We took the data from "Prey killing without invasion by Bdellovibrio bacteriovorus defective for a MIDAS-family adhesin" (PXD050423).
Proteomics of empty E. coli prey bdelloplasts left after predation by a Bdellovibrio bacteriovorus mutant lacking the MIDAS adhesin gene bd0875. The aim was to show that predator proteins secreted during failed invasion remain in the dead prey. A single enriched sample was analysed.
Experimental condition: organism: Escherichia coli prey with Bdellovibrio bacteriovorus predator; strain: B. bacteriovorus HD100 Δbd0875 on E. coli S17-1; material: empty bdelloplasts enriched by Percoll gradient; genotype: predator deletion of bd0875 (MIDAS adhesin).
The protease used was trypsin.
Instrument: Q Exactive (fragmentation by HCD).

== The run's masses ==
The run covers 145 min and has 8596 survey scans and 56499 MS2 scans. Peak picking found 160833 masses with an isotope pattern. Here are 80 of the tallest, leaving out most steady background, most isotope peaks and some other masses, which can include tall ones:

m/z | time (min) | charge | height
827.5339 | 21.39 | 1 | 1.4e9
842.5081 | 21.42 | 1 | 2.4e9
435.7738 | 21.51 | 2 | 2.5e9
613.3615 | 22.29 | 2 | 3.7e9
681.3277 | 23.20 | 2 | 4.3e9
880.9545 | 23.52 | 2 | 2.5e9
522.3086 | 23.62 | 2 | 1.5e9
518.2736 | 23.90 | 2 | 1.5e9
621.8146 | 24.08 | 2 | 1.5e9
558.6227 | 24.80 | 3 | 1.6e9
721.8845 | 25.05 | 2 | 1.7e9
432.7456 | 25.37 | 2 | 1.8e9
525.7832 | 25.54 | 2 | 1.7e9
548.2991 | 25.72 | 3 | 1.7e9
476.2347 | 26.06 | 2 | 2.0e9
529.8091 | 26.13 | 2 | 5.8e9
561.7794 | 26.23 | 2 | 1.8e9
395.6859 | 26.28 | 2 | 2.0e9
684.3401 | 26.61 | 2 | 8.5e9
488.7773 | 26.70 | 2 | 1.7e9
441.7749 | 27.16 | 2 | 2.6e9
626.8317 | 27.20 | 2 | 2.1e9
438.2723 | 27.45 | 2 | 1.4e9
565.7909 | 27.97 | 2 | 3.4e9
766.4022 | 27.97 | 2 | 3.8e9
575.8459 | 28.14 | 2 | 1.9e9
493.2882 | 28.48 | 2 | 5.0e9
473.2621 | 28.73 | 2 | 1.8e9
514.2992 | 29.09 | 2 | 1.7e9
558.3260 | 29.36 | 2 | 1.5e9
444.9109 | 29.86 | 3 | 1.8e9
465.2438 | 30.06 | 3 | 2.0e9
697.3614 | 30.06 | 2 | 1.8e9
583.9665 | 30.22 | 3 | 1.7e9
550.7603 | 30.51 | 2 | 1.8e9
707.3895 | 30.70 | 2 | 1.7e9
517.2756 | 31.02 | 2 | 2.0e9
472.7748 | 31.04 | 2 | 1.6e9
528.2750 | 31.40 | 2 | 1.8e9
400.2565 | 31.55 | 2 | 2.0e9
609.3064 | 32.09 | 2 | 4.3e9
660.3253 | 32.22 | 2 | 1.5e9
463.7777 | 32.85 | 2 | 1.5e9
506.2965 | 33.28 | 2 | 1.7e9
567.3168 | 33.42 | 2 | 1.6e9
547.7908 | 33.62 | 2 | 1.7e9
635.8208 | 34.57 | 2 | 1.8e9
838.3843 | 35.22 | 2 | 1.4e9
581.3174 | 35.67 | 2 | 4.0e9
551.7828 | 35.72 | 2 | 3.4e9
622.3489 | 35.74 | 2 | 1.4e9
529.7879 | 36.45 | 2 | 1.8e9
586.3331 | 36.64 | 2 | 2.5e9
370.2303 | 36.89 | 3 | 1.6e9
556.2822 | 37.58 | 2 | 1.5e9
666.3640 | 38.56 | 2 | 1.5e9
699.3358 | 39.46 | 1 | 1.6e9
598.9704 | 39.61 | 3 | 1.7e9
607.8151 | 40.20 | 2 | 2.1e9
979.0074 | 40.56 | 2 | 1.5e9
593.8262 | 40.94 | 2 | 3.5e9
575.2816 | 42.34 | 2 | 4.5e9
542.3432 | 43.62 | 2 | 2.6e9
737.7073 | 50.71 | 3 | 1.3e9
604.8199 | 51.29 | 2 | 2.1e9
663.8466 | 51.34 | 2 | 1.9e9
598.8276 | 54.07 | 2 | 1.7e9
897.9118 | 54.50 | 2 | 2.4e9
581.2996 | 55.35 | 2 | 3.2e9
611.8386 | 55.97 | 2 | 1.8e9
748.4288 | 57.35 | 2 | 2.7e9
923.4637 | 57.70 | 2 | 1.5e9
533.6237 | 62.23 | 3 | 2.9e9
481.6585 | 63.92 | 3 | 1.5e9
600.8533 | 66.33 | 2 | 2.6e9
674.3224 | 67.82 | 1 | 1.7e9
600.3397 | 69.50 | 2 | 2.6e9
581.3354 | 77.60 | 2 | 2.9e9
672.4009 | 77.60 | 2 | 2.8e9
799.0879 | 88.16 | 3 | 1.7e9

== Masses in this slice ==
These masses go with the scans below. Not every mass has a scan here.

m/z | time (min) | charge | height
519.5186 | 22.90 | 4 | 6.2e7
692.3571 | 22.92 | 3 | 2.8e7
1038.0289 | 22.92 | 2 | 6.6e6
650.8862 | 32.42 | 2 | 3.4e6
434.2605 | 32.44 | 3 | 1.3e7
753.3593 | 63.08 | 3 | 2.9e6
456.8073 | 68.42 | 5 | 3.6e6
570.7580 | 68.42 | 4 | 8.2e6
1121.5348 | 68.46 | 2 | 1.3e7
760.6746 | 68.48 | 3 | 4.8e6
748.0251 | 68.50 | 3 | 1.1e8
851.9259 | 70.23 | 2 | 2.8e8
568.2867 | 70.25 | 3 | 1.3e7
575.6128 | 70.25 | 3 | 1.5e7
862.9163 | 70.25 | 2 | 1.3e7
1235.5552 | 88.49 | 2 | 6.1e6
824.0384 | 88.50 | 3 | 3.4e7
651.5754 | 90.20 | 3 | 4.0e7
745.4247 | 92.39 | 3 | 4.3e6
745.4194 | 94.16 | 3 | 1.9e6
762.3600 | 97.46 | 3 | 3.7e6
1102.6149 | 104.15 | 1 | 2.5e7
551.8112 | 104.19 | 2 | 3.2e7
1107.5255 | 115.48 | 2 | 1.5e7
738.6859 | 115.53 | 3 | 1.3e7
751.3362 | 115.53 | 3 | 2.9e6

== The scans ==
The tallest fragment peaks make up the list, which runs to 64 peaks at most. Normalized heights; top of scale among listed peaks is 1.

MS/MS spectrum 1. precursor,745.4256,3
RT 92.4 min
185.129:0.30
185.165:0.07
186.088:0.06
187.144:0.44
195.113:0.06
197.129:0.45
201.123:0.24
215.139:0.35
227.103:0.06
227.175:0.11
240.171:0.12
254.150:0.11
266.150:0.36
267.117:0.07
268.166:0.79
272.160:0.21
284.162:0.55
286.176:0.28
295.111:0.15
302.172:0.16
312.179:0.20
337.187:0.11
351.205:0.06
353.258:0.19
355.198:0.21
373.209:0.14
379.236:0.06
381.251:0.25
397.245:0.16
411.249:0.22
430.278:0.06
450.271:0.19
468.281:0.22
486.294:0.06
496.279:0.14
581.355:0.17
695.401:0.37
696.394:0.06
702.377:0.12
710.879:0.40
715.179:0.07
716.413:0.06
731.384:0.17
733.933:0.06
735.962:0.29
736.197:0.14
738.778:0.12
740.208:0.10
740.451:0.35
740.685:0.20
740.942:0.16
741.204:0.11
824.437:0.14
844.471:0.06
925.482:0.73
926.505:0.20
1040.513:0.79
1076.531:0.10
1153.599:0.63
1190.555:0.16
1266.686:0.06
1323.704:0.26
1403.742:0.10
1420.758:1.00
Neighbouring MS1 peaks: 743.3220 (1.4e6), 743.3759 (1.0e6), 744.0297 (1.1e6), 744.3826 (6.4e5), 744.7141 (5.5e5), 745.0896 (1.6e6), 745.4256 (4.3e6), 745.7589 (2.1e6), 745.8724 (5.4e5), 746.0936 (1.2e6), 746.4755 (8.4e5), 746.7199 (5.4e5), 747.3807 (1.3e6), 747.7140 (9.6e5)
Peak labels: 185.129 = int IA, 187.144 = a2, 197.129 = b2-H2O, 201.123 = int SI, 215.139 = b2, 227.175 = int II, 254.150 = int SIA-H2O, 268.166 = int LPG, 272.160 = int SIA, 284.162 = b3-H2O, 286.176 = int AIT, 302.172 = b3, 312.179 = y2, 373.209 = int TSIA, 381.251 = int LPGI, 397.245 = b4-H2O, 411.249 = y3, 468.281 = b5-H2O, 486.294 = b5, 496.279 = int PGIID, 581.355 = y5, 695.401 = y6, 702.377 = y13-NH3++, 710.879 = y13++, 824.437 = y7, 925.482 = y8, 1040.513 = y9, 1153.599 = y10, 1266.686 = y11, 1323.704 = y12, 1403.742 = y13-NH3, 1420.758 = y13
ID: LTSIAITLPGIIDTENGIVHR as its M+1 isotope (0.99)

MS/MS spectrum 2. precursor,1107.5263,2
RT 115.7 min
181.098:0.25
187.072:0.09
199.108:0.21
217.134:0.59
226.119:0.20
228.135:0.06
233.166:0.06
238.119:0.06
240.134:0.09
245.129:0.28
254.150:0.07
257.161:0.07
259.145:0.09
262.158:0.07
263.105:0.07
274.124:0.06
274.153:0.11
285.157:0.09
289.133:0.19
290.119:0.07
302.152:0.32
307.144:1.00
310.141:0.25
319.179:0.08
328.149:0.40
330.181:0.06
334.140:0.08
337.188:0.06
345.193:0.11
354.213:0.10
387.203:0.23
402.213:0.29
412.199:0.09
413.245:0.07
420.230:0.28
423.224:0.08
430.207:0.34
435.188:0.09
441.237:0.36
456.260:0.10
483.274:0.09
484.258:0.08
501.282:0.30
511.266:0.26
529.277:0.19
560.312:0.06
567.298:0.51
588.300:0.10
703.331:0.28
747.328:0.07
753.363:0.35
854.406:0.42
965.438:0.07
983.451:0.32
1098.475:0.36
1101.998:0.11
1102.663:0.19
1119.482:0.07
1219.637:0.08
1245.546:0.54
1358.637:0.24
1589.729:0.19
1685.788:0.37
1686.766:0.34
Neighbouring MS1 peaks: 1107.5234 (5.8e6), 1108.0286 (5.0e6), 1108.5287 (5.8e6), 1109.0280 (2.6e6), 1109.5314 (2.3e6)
Peak labels: 181.098 = int PT-H2O, 187.072 = int GE, 199.108 = int PT, 217.134 = int PF-CO, 226.119 = int AGP, 228.135 = b3, 245.129 = int PF, 257.161 = a4, 263.105 = int FD, 274.124 = int LC[Carbamidomethyl], 285.157 = b4, 289.133 = y2-H2O, 290.119 = y2-NH3, 302.152 = int GPF, 307.144 = y2, 310.141 = int PTE-H2O, 328.149 = int PTE, 334.140 = int GEF, 420.230 = y3, 435.188 = int TGEF, 441.237 = int PTEL, 501.282 = a6, 511.266 = b6-H2O, 529.277 = b6, 567.298 = y4, 588.300 = int PTELF, 703.331 = int PTELFD, 753.363 = y6, 854.406 = y7, 983.451 = y8, 1098.475 = y9, 1245.546 = y10, 1358.637 = y11, 1685.788 = y14
ID: VGAGPFPTELFDETGEFLC[Carbamidomethyl]K (0.99)

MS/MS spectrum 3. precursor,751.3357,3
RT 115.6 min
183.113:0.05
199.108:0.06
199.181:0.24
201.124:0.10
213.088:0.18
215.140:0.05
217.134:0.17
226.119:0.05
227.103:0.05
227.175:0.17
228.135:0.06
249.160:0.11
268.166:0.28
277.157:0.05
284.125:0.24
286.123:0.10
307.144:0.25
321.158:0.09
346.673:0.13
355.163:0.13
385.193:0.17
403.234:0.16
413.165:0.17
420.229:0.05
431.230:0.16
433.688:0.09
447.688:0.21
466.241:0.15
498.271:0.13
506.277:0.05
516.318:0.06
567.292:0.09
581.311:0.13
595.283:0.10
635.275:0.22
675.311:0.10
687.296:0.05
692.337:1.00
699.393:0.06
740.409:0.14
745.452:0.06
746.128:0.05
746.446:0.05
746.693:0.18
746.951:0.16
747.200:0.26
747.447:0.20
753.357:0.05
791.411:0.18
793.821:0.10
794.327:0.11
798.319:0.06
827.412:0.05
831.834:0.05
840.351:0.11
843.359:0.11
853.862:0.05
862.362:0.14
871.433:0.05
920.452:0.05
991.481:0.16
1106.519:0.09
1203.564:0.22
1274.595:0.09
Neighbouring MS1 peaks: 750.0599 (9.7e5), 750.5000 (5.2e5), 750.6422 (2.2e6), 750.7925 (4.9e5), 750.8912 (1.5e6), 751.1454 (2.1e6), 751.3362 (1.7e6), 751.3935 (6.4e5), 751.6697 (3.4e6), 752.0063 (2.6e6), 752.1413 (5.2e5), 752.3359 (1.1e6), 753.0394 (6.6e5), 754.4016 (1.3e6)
Peak labels: 228.135 = b3, 307.144 = y2, 420.229 = y3, 567.292 = y4, 753.357 = y6, 853.862 = y14-NH3++, 862.362 = y14++
ID: VGAGPFPTELFDETGEFLC[Carbamidomethyl]K with a calcium ion in place of two protons (+37.947 Da); the site is not settled (0.40) / something unlisted (0.60)

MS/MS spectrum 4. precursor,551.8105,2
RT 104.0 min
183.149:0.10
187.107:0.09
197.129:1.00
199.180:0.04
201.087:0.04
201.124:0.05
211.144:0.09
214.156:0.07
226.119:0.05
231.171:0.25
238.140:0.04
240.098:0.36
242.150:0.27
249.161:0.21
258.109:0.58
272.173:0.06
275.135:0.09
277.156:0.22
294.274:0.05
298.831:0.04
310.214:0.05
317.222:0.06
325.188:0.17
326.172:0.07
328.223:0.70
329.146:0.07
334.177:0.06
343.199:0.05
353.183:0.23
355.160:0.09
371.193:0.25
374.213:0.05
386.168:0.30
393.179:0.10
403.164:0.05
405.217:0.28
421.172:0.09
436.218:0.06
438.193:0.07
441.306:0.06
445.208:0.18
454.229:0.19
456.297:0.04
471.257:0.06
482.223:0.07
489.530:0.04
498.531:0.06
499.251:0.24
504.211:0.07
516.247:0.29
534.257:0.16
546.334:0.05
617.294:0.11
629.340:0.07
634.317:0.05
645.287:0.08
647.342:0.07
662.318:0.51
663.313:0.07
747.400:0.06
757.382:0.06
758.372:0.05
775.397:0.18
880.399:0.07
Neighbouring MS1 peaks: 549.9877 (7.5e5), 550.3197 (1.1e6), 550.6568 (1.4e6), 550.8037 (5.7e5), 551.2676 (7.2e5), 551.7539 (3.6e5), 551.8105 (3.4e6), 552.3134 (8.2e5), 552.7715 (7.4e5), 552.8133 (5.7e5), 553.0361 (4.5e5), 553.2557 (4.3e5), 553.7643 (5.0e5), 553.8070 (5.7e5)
Peak labels: 231.171 = y2, 240.098 = b3-H2O, 258.109 = b3, 310.214 = y3-H2O, 328.223 = y3, 329.146 = int AEQ, 353.183 = int EQI-H2O, 371.193 = int EQI, 386.168 = b4, 405.217 = int QIY, 441.306 = y4, 471.257 = a5, 482.223 = b5-NH3, 499.251 = b5, 534.257 = int EQIY, 634.317 = a6, 645.287 = b6-NH3, 662.318 = b6, 747.400 = a7, 757.382 = b7-H2O, 758.372 = b7-NH3, 775.397 = b7
ID: GAEQIYIPVL (0.99)

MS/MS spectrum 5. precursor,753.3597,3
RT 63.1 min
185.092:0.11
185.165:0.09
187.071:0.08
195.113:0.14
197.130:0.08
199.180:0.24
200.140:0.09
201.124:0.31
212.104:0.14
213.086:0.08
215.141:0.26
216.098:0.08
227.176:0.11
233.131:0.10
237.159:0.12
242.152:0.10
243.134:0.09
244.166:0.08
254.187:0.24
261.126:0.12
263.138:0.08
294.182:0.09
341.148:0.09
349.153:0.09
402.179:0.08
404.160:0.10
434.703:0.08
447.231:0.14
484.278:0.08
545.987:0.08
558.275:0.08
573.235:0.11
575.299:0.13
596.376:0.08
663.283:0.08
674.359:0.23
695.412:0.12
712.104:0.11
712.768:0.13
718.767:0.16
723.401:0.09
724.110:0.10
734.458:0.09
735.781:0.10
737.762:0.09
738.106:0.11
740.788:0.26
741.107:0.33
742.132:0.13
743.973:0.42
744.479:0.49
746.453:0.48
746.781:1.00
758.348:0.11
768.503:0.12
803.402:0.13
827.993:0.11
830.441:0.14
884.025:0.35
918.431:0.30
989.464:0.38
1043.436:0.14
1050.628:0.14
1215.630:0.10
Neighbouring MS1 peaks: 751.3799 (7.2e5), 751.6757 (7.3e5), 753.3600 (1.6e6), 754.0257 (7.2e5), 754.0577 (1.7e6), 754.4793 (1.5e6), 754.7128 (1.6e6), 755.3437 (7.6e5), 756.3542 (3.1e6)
Peak labels: 447.231 = y5, 575.299 = y6, 674.359 = y7, 803.402 = y8, 918.431 = y9, 989.464 = y10, 1043.436 = b9, 1215.630 = y12
ID: ALC[Carbamidomethyl]DEHGIM[Oxidation]LIADEVQSGAGR (0.90)

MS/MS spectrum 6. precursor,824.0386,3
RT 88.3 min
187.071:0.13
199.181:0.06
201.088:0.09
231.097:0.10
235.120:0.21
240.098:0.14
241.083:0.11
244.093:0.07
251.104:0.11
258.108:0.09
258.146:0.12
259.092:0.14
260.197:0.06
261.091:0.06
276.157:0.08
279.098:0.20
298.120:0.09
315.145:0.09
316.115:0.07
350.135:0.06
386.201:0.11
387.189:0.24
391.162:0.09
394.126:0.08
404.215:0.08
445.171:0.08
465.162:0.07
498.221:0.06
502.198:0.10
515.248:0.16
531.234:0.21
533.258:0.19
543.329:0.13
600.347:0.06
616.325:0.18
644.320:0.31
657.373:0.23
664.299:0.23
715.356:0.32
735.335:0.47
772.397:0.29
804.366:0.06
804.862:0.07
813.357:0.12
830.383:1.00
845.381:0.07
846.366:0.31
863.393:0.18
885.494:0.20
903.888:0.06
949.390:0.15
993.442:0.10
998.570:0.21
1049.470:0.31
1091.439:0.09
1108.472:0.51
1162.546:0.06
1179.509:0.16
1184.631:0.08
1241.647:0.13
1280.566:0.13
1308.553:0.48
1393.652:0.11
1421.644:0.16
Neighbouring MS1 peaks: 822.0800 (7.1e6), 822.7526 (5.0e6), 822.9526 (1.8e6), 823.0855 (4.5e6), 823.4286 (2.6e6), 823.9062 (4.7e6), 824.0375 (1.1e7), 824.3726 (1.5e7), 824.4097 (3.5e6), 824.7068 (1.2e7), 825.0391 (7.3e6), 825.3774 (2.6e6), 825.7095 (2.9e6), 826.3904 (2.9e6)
Peak labels: 187.071 = int AD, 201.088 = int AE, 240.098 = int EQ-H2O, 251.104 = int DY-CO, 258.108 = int EQ, 258.146 = y2-H2O, 261.091 = int EM, 276.157 = y2, 279.098 = int DY, 315.145 = int WQ, 316.115 = int DAE, 350.135 = int ADY, 386.201 = y3-H2O, 387.189 = y3-NH3, 394.126 = int DYD, 404.215 = y3, 465.162 = int ADYD, 515.248 = y4-H2O, 531.234 = b4, 533.258 = y4, 616.325 = a5, 644.320 = b5, 664.299 = y5, 715.356 = b6, 735.335 = y6, 804.366 = b13++, 804.862 = b13++ M+1, 813.357 = b7-NH3, 830.383 = b7, 845.381 = y7-H2O, 846.366 = y7-NH3, 863.393 = y7, 993.442 = b8, 1049.470 = y8, 1091.439 = b9-NH3, 1108.472 = b9, 1162.546 = y9, 1179.509 = b10, 1280.566 = a11, 1308.553 = b11, 1421.644 = b12
ID: REMNIADYDAELWQAMEQEK (0.99)
Apparently also in the isolation window: EEFGGELIDGGPWLK (2+), giving 259.092 = b2, 260.197 = y2, 543.329 = y4, 600.347 = y5, 657.373 = y6, 772.397 = y7, 998.570 = y9, 1184.631 = y11, 1241.647 = y12

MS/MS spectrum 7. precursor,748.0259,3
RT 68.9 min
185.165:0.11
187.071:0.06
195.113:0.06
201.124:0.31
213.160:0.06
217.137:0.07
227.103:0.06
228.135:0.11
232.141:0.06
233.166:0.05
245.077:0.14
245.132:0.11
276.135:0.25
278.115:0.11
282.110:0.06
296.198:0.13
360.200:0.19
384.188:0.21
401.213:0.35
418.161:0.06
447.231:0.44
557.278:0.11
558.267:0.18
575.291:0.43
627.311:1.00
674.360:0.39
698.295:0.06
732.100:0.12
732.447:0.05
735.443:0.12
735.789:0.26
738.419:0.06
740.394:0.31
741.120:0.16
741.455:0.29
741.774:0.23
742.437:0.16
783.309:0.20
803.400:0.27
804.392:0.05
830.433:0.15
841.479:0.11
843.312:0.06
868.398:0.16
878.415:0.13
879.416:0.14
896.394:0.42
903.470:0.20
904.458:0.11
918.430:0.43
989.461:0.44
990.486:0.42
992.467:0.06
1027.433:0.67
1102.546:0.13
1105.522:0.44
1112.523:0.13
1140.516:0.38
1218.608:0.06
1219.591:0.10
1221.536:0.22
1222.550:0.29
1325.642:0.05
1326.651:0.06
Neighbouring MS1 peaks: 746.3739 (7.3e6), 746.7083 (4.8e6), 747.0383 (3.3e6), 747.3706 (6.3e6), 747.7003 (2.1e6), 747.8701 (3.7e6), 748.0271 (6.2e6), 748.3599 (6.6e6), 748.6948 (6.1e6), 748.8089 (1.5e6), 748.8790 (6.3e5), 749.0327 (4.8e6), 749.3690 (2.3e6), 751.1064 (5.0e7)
Compared with scan 5, this peptide measures about 16.00 Da lighter. Shared peaks include scan 5's y5, y6, y7, y8, y9 and y10. Moved by the same mass: that scan's b9 to 1027.433.
Peak labels: 187.071 = int AD, 217.137 = int IM-CO, 228.135 = int VQ, 232.141 = y2, 245.077 = int DE, 245.132 = int IM, 360.200 = y4, 447.231 = y5, 557.278 = y6-H2O, 558.267 = y6-NH3, 575.291 = y6, 627.311 = b11++, 674.360 = y7, 783.309 = b7, 803.400 = y8, 868.398 = a8, 896.394 = b8, 918.430 = y9, 989.461 = y10, 1027.433 = b9, 1102.546 = y11, 1112.523 = a10, 1140.516 = b10
ID: ALC[Carbamidomethyl]DEHGIMLIADEVQSGAGR (0.99)

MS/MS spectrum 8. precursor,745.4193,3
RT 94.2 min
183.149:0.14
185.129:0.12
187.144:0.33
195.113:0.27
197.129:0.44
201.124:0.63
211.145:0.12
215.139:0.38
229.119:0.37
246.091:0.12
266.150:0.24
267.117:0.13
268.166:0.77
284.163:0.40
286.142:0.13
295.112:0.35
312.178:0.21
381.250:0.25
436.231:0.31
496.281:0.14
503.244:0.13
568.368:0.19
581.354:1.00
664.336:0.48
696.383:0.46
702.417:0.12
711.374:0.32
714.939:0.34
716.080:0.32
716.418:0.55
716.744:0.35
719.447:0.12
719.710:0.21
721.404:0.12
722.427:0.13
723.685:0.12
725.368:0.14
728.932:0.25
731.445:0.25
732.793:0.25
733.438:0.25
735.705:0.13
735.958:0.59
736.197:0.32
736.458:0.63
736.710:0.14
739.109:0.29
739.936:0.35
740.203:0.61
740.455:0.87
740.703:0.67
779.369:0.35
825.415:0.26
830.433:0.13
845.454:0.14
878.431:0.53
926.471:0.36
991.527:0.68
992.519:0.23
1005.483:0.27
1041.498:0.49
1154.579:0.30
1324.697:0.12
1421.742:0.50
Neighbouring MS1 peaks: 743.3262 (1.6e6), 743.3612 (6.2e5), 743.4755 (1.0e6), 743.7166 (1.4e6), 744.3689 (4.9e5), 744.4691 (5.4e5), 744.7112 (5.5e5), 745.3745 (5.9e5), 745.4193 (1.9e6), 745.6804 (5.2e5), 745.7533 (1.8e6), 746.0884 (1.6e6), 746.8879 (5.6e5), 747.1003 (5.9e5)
Peak labels: 187.144 = a2, 197.129 = b2-H2O, 215.139 = b2, 268.166 = int LPG, 284.163 = b3-H2O, 286.142 = int N[Deamidated]GI, 312.178 = y2, 381.250 = int LPGI, 496.281 = int PGIID, 581.354 = y5, 696.383 = y6, 711.374 = y13++, 926.471 = y8, 1041.498 = y9, 1154.579 = y10, 1324.697 = y12, 1421.742 = y13
ID: LTSIAITLPGIIDTEN[Deamidated]GIVHR (0.99)

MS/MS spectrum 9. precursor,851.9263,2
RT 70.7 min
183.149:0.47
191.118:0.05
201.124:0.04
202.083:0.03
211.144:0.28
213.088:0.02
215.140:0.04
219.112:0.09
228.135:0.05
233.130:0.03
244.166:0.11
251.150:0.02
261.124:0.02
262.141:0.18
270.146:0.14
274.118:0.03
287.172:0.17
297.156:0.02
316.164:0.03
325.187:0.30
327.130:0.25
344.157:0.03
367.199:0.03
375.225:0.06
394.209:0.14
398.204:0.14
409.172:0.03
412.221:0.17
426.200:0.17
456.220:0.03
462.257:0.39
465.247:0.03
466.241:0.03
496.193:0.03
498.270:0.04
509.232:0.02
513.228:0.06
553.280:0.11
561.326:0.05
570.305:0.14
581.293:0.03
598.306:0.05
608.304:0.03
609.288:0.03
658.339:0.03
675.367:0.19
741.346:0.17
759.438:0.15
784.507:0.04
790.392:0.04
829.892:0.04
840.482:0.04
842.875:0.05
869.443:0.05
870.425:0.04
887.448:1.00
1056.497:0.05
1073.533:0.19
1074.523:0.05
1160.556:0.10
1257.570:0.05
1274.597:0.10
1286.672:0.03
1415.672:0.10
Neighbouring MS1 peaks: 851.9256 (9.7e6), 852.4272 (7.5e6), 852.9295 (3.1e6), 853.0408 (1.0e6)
Peak labels: 191.118 = a2, 219.112 = b2, 262.141 = y2, 316.164 = b3, 325.187 = int PLN, 327.130 = int PDN, 375.225 = y3, 412.221 = int PLNS, 426.200 = int PDNV, 462.257 = y4, 513.228 = int PDNVS, 561.326 = y5, 658.339 = y6-NH3, 675.367 = y6, 790.392 = y7, 869.443 = y8-H2O, 870.425 = y8-NH3, 887.448 = y8, 1056.497 = y9-NH3, 1073.533 = y9, 1160.556 = y10, 1257.570 = y11-NH3, 1274.597 = y11
ID: FAPLNSWPDNVSLDK (0.99)

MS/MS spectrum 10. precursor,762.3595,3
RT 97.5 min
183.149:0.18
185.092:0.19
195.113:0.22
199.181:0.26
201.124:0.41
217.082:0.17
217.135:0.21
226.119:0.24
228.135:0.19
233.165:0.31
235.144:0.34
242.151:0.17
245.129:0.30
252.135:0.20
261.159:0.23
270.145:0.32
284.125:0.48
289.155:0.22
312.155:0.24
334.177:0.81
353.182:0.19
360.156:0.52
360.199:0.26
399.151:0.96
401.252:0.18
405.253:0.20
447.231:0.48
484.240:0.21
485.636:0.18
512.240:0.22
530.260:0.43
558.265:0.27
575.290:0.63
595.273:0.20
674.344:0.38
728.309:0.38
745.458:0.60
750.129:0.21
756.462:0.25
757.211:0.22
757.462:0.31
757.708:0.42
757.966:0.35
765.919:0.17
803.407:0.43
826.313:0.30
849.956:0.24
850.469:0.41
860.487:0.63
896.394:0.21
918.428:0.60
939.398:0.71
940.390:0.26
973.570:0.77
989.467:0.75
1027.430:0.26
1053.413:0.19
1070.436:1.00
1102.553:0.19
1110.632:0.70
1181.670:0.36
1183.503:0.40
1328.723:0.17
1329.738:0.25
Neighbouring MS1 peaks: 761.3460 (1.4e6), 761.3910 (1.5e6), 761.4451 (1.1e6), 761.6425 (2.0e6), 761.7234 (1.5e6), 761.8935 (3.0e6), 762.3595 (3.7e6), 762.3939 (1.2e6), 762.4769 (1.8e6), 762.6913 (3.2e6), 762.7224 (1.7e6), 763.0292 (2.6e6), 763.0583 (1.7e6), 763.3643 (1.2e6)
Relative to scan 7, this peptide measures about 43.00 Da heavier. Shared peaks include scan 7's y4, y5, y6, y8, y9, y10 and y11. Moved by the same mass: that scan's b7 to 826.313, b8 to 939.398, b9 to 1070.436.
Peak labels: 228.135 = b2, 360.199 = y4, 447.231 = y5, 558.265 = y6-NH3, 575.290 = y6, 803.407 = y8, 826.313 = b7, 918.428 = y9, 939.398 = b8, 989.467 = y10, 1070.436 = b9, 1102.553 = y11
ID: [Carbamyl]-ALC[Carbamidomethyl]DEHGIMLIADEVQSGAGR (0.80) / something unlisted (0.20)

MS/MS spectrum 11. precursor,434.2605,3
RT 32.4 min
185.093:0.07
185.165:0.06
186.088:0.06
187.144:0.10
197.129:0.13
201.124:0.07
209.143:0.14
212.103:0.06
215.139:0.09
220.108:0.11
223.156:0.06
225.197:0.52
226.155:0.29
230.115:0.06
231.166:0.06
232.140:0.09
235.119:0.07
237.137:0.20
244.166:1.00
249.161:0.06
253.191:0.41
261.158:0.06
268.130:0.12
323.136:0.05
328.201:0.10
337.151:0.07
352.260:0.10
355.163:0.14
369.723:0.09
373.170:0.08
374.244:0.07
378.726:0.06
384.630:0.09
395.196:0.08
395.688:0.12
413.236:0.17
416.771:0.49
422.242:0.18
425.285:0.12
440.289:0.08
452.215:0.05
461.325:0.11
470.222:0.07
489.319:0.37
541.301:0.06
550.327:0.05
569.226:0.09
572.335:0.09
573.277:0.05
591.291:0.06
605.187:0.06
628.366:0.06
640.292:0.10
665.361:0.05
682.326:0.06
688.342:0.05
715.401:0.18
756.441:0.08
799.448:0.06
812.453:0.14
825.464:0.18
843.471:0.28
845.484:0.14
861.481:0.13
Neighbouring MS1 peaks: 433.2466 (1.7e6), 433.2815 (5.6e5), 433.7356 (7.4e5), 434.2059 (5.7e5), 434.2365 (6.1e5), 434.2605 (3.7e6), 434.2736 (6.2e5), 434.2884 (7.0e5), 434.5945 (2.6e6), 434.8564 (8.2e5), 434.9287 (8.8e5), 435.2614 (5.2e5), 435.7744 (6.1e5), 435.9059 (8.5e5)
Peak labels: 185.093 = int PS, 197.129 = int PV, 225.197 = a2, 226.155 = y2-H2O, 235.119 = int HP, 237.137 = int VH, 244.166 = y2, 253.191 = b2, 328.201 = b6-H2O++, 352.260 = b3, 373.170 = int PSTS, 378.726 = b7-H2O++, 422.242 = b8-H2O++, 440.289 = y4, 461.325 = a4, 470.222 = int PSTSP, 489.319 = b4, 572.335 = y11-H2O++, 628.366 = y6, 715.401 = y7, 756.441 = b7-H2O, 812.453 = y8, 843.471 = b8-H2O, 861.481 = b8
ID: [Delta:H(2)C(2)]-LLVHPSTSPVPK (0.85) / something unlisted (0.15)

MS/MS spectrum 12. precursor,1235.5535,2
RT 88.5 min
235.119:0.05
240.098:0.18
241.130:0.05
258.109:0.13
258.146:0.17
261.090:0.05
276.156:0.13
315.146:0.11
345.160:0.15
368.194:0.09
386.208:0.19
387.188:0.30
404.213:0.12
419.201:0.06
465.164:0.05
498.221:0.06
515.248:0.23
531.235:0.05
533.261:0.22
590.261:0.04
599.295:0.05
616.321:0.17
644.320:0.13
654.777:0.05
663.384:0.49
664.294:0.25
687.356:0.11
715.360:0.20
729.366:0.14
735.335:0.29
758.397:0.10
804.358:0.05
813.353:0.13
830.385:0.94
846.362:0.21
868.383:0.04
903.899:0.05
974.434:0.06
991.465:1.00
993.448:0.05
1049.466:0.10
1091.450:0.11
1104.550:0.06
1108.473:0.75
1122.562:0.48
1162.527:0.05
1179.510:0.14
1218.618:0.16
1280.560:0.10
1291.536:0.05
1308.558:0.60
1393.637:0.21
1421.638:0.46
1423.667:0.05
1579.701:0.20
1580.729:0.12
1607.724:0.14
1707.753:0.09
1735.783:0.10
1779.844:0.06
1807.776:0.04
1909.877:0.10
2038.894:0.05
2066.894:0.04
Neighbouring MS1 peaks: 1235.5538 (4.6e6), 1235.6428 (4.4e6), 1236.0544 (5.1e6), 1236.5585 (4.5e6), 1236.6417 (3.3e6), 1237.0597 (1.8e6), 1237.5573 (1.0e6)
The same neutral mass as scan 6, at another charge and at about the same time. The peaks in common include that scan's b12, b13++, y2, y3, y4, y5, y6 and y8.
Peak labels: 240.098 = int EQ-H2O, 258.109 = int EQ, 258.146 = y2-H2O, 261.090 = int EM, 276.156 = y2, 315.146 = int WQ, 386.208 = y3-H2O, 387.188 = y3-NH3, 404.213 = y3, 465.164 = int ADYD, 515.248 = y4-H2O, 531.235 = b4, 533.261 = y4, 590.261 = b10++, 616.321 = a5, 644.320 = b5, 654.777 = b11++, 664.294 = y5, 715.360 = b6, 735.335 = y6, 804.358 = b13++, 813.353 = b7-NH3, 830.385 = b7, 846.362 = y7-NH3, 868.383 = b14++, 903.899 = b15++, 993.448 = b8, 1049.466 = y8, 1091.450 = b9-NH3, 1108.473 = b9, 1179.510 = b10, 1280.560 = a11, 1291.536 = b11-NH3, 1308.558 = b11, 1393.637 = a12, 1421.638 = b12, 1607.724 = b13, 1735.783 = b14, 2038.894 = a17, 2066.894 = b17
ID: REMNIADYDAELWQAMEQEK (0.99)

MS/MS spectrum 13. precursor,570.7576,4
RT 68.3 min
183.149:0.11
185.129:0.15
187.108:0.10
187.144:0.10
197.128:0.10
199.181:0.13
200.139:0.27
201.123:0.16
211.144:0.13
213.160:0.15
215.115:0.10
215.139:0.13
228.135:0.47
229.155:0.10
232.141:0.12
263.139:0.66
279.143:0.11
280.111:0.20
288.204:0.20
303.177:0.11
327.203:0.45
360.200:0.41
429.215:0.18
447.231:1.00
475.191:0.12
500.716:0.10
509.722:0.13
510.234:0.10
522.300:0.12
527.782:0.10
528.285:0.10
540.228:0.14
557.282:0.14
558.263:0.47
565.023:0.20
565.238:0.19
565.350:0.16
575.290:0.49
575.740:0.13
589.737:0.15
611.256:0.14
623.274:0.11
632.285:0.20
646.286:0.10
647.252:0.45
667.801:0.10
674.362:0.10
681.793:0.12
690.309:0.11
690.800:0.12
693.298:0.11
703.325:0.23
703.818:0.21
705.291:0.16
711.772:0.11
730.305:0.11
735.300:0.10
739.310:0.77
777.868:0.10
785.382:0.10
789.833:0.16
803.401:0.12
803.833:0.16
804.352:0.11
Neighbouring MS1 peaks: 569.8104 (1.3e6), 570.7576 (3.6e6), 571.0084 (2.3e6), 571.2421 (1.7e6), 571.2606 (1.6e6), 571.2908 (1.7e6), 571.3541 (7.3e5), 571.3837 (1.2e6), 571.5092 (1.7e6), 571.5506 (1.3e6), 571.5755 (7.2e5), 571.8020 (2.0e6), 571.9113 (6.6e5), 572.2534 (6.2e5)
Relative to scan 7, the neutral mass is about 37.95 Da heavier. Recurring here: that scan's y2, y4, y5, y6, y7 and y8.
Peak labels: 185.129 = b2, 215.115 = y2-NH3, 232.141 = y2, 279.143 = y6-H2O++, 303.177 = y3, 360.200 = y4, 447.231 = y5, 557.282 = y6-H2O, 558.263 = y6-NH3, 575.290 = y6, 589.737 = b10++, 674.362 = y7, 681.793 = b12++, 730.305 = b13-H2O++, 739.310 = b13++, 803.401 = y8, 803.833 = b14++
ID: ALC[Carbamidomethyl]DEHGIMLIADEVQSGAGR, carrying a calcium ion in place of two protons (+37.947 Da) at an undetermined site (0.90)

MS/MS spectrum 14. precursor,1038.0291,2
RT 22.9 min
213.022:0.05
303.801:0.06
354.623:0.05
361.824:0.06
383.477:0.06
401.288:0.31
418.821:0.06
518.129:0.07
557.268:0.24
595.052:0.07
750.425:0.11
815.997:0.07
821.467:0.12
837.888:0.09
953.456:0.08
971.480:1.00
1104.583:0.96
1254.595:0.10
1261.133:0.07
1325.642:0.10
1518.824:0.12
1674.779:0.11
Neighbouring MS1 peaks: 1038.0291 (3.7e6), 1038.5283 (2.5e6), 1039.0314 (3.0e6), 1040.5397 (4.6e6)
Peak labels: 401.288 = y3, 557.268 = b5, 750.425 = y6, 821.467 = y7, 837.888 = b16++, 971.480 = b9, 1104.583 = y10, 1254.595 = b12, 1325.642 = b13, 1674.779 = b16
ID: VERGDVISDGPEAPHDILR (0.90)

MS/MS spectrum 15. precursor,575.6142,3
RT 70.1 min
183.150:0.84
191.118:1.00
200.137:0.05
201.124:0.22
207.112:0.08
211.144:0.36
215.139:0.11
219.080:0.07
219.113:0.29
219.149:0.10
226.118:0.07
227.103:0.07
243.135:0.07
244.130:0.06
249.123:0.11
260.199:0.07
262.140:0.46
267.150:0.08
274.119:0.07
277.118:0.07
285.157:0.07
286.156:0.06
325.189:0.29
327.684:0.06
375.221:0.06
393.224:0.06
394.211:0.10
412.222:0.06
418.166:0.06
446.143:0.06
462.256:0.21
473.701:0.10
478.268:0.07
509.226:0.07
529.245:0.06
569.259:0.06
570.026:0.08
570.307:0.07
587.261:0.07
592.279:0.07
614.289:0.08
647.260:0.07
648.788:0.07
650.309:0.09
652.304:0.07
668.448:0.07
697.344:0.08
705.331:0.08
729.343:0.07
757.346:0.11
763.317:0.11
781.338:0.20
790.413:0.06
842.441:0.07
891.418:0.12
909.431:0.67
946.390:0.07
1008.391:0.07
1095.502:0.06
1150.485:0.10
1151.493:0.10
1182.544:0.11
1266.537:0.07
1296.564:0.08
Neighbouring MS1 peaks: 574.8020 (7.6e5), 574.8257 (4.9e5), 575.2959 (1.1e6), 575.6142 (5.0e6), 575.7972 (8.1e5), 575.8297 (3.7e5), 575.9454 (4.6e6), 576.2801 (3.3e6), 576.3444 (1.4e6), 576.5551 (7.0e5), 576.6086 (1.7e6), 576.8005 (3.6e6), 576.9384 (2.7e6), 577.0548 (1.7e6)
Compared with scan 9, this peptide measures about 21.98 Da heavier. Recurring here: scan 9's b2, y2, y3 and y4. Shifted by that mass: that scan's y8 to 909.431, y9 to 1095.502, y10 to 1182.544, y11 to 1296.564.
Peak labels: 191.118 = a2, 219.113 = b2, 244.130 = y2-H2O, 262.140 = y2, 325.189 = int PLN, 375.221 = y3, 462.256 = y4, 648.788 = y11++, 705.331 = y12++, 891.418 = y8-H2O, 909.431 = y8, 1095.502 = y9, 1182.544 = y10, 1296.564 = y11
ID: FAPLNSWPDNVSLDK and a sodium ion in place of a proton (+21.982 Da), position not fixed by the fragments (0.90)

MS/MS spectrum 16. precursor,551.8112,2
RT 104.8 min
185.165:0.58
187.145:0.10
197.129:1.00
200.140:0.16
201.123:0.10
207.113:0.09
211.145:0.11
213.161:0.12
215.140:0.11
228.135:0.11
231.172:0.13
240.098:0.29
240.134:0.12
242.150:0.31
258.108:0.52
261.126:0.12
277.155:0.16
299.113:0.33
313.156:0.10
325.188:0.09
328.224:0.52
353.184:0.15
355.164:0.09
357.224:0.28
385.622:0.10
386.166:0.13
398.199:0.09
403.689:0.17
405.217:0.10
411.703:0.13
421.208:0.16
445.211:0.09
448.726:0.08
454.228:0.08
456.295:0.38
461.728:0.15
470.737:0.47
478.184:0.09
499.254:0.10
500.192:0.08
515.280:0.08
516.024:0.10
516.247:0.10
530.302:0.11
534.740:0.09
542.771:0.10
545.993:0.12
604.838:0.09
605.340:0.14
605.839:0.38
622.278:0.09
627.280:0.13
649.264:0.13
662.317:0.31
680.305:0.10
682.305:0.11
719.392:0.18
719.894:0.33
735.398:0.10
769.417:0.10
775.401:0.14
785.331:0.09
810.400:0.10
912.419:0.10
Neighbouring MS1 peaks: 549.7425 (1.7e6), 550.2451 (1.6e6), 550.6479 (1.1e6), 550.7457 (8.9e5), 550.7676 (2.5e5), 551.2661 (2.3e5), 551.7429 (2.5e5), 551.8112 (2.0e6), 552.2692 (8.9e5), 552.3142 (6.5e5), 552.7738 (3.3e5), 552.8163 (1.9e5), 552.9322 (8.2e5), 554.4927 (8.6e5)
Same precursor as scan 4. The peaks in common include scan 4's b3, b4, b5, b6, b7, y2 and y3.
Peak labels: 213.161 = y2-H2O, 231.172 = y2, 240.098 = b3-H2O, 258.108 = b3, 328.224 = y3, 386.166 = b4, 499.254 = b5, 662.317 = b6, 775.401 = b7
ID: GAEQIYIPVL (0.99)

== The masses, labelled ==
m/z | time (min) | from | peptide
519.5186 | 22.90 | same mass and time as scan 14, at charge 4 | VERGDVISDGPEAPHDILR
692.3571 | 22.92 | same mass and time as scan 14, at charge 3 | VERGDVISDGPEAPHDILR
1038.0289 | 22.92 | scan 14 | VERGDVISDGPEAPHDILR
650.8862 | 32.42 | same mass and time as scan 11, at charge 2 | [Delta:H(2)C(2)]-LLVHPSTSPVPK
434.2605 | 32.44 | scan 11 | [Delta:H(2)C(2)]-LLVHPSTSPVPK
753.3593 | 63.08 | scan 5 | ALC[Carbamidomethyl]DEHGIM[Oxidation]LIADEVQSGAGR
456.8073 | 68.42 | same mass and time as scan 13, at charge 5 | ALC[Carbamidomethyl]DEHGIMLIADEVQSGAGR, carrying a calcium ion in place of two protons (+37.947 Da) at an undetermined site
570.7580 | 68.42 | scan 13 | ALC[Carbamidomethyl]DEHGIMLIADEVQSGAGR and a calcium ion in place of two protons (+37.947 Da), position not fixed by the fragments
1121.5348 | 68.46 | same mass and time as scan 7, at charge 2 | ALC[Carbamidomethyl]DEHGIMLIADEVQSGAGR
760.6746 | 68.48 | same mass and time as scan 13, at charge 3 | ALC[Carbamidomethyl]DEHGIMLIADEVQSGAGR and a calcium ion in place of two protons (+37.947 Da), position not fixed by the fragments
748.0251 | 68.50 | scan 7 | ALC[Carbamidomethyl]DEHGIMLIADEVQSGAGR
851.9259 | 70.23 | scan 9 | FAPLNSWPDNVSLDK
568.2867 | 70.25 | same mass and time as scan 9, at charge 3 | FAPLNSWPDNVSLDK
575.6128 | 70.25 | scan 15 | FAPLNSWPDNVSLDK, carrying a sodium ion in place of a proton (+21.982 Da) at an undetermined site
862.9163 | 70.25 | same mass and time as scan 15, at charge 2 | FAPLNSWPDNVSLDK plus a sodium ion in place of a proton (+21.982 Da), site not determined
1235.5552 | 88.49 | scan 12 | REMNIADYDAELWQAMEQEK
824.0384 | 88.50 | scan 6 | REMNIADYDAELWQAMEQEK
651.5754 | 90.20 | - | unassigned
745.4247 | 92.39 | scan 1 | LTSIAITLPGIIDTENGIVHR as its M+1 isotope
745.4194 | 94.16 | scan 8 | LTSIAITLPGIIDTEN[Deamidated]GIVHR
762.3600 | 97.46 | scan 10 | [Carbamyl]-ALC[Carbamidomethyl]DEHGIMLIADEVQSGAGR (uncertain)
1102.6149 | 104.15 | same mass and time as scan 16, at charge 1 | GAEQIYIPVL
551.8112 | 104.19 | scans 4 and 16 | GAEQIYIPVL
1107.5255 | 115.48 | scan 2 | VGAGPFPTELFDETGEFLC[Carbamidomethyl]K
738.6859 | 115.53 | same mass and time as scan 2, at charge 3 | VGAGPFPTELFDETGEFLC[Carbamidomethyl]K
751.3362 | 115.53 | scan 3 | VGAGPFPTELFDETGEFLC[Carbamidomethyl]K + a calcium ion in place of two protons (+37.947 Da) (site open) (only a guess)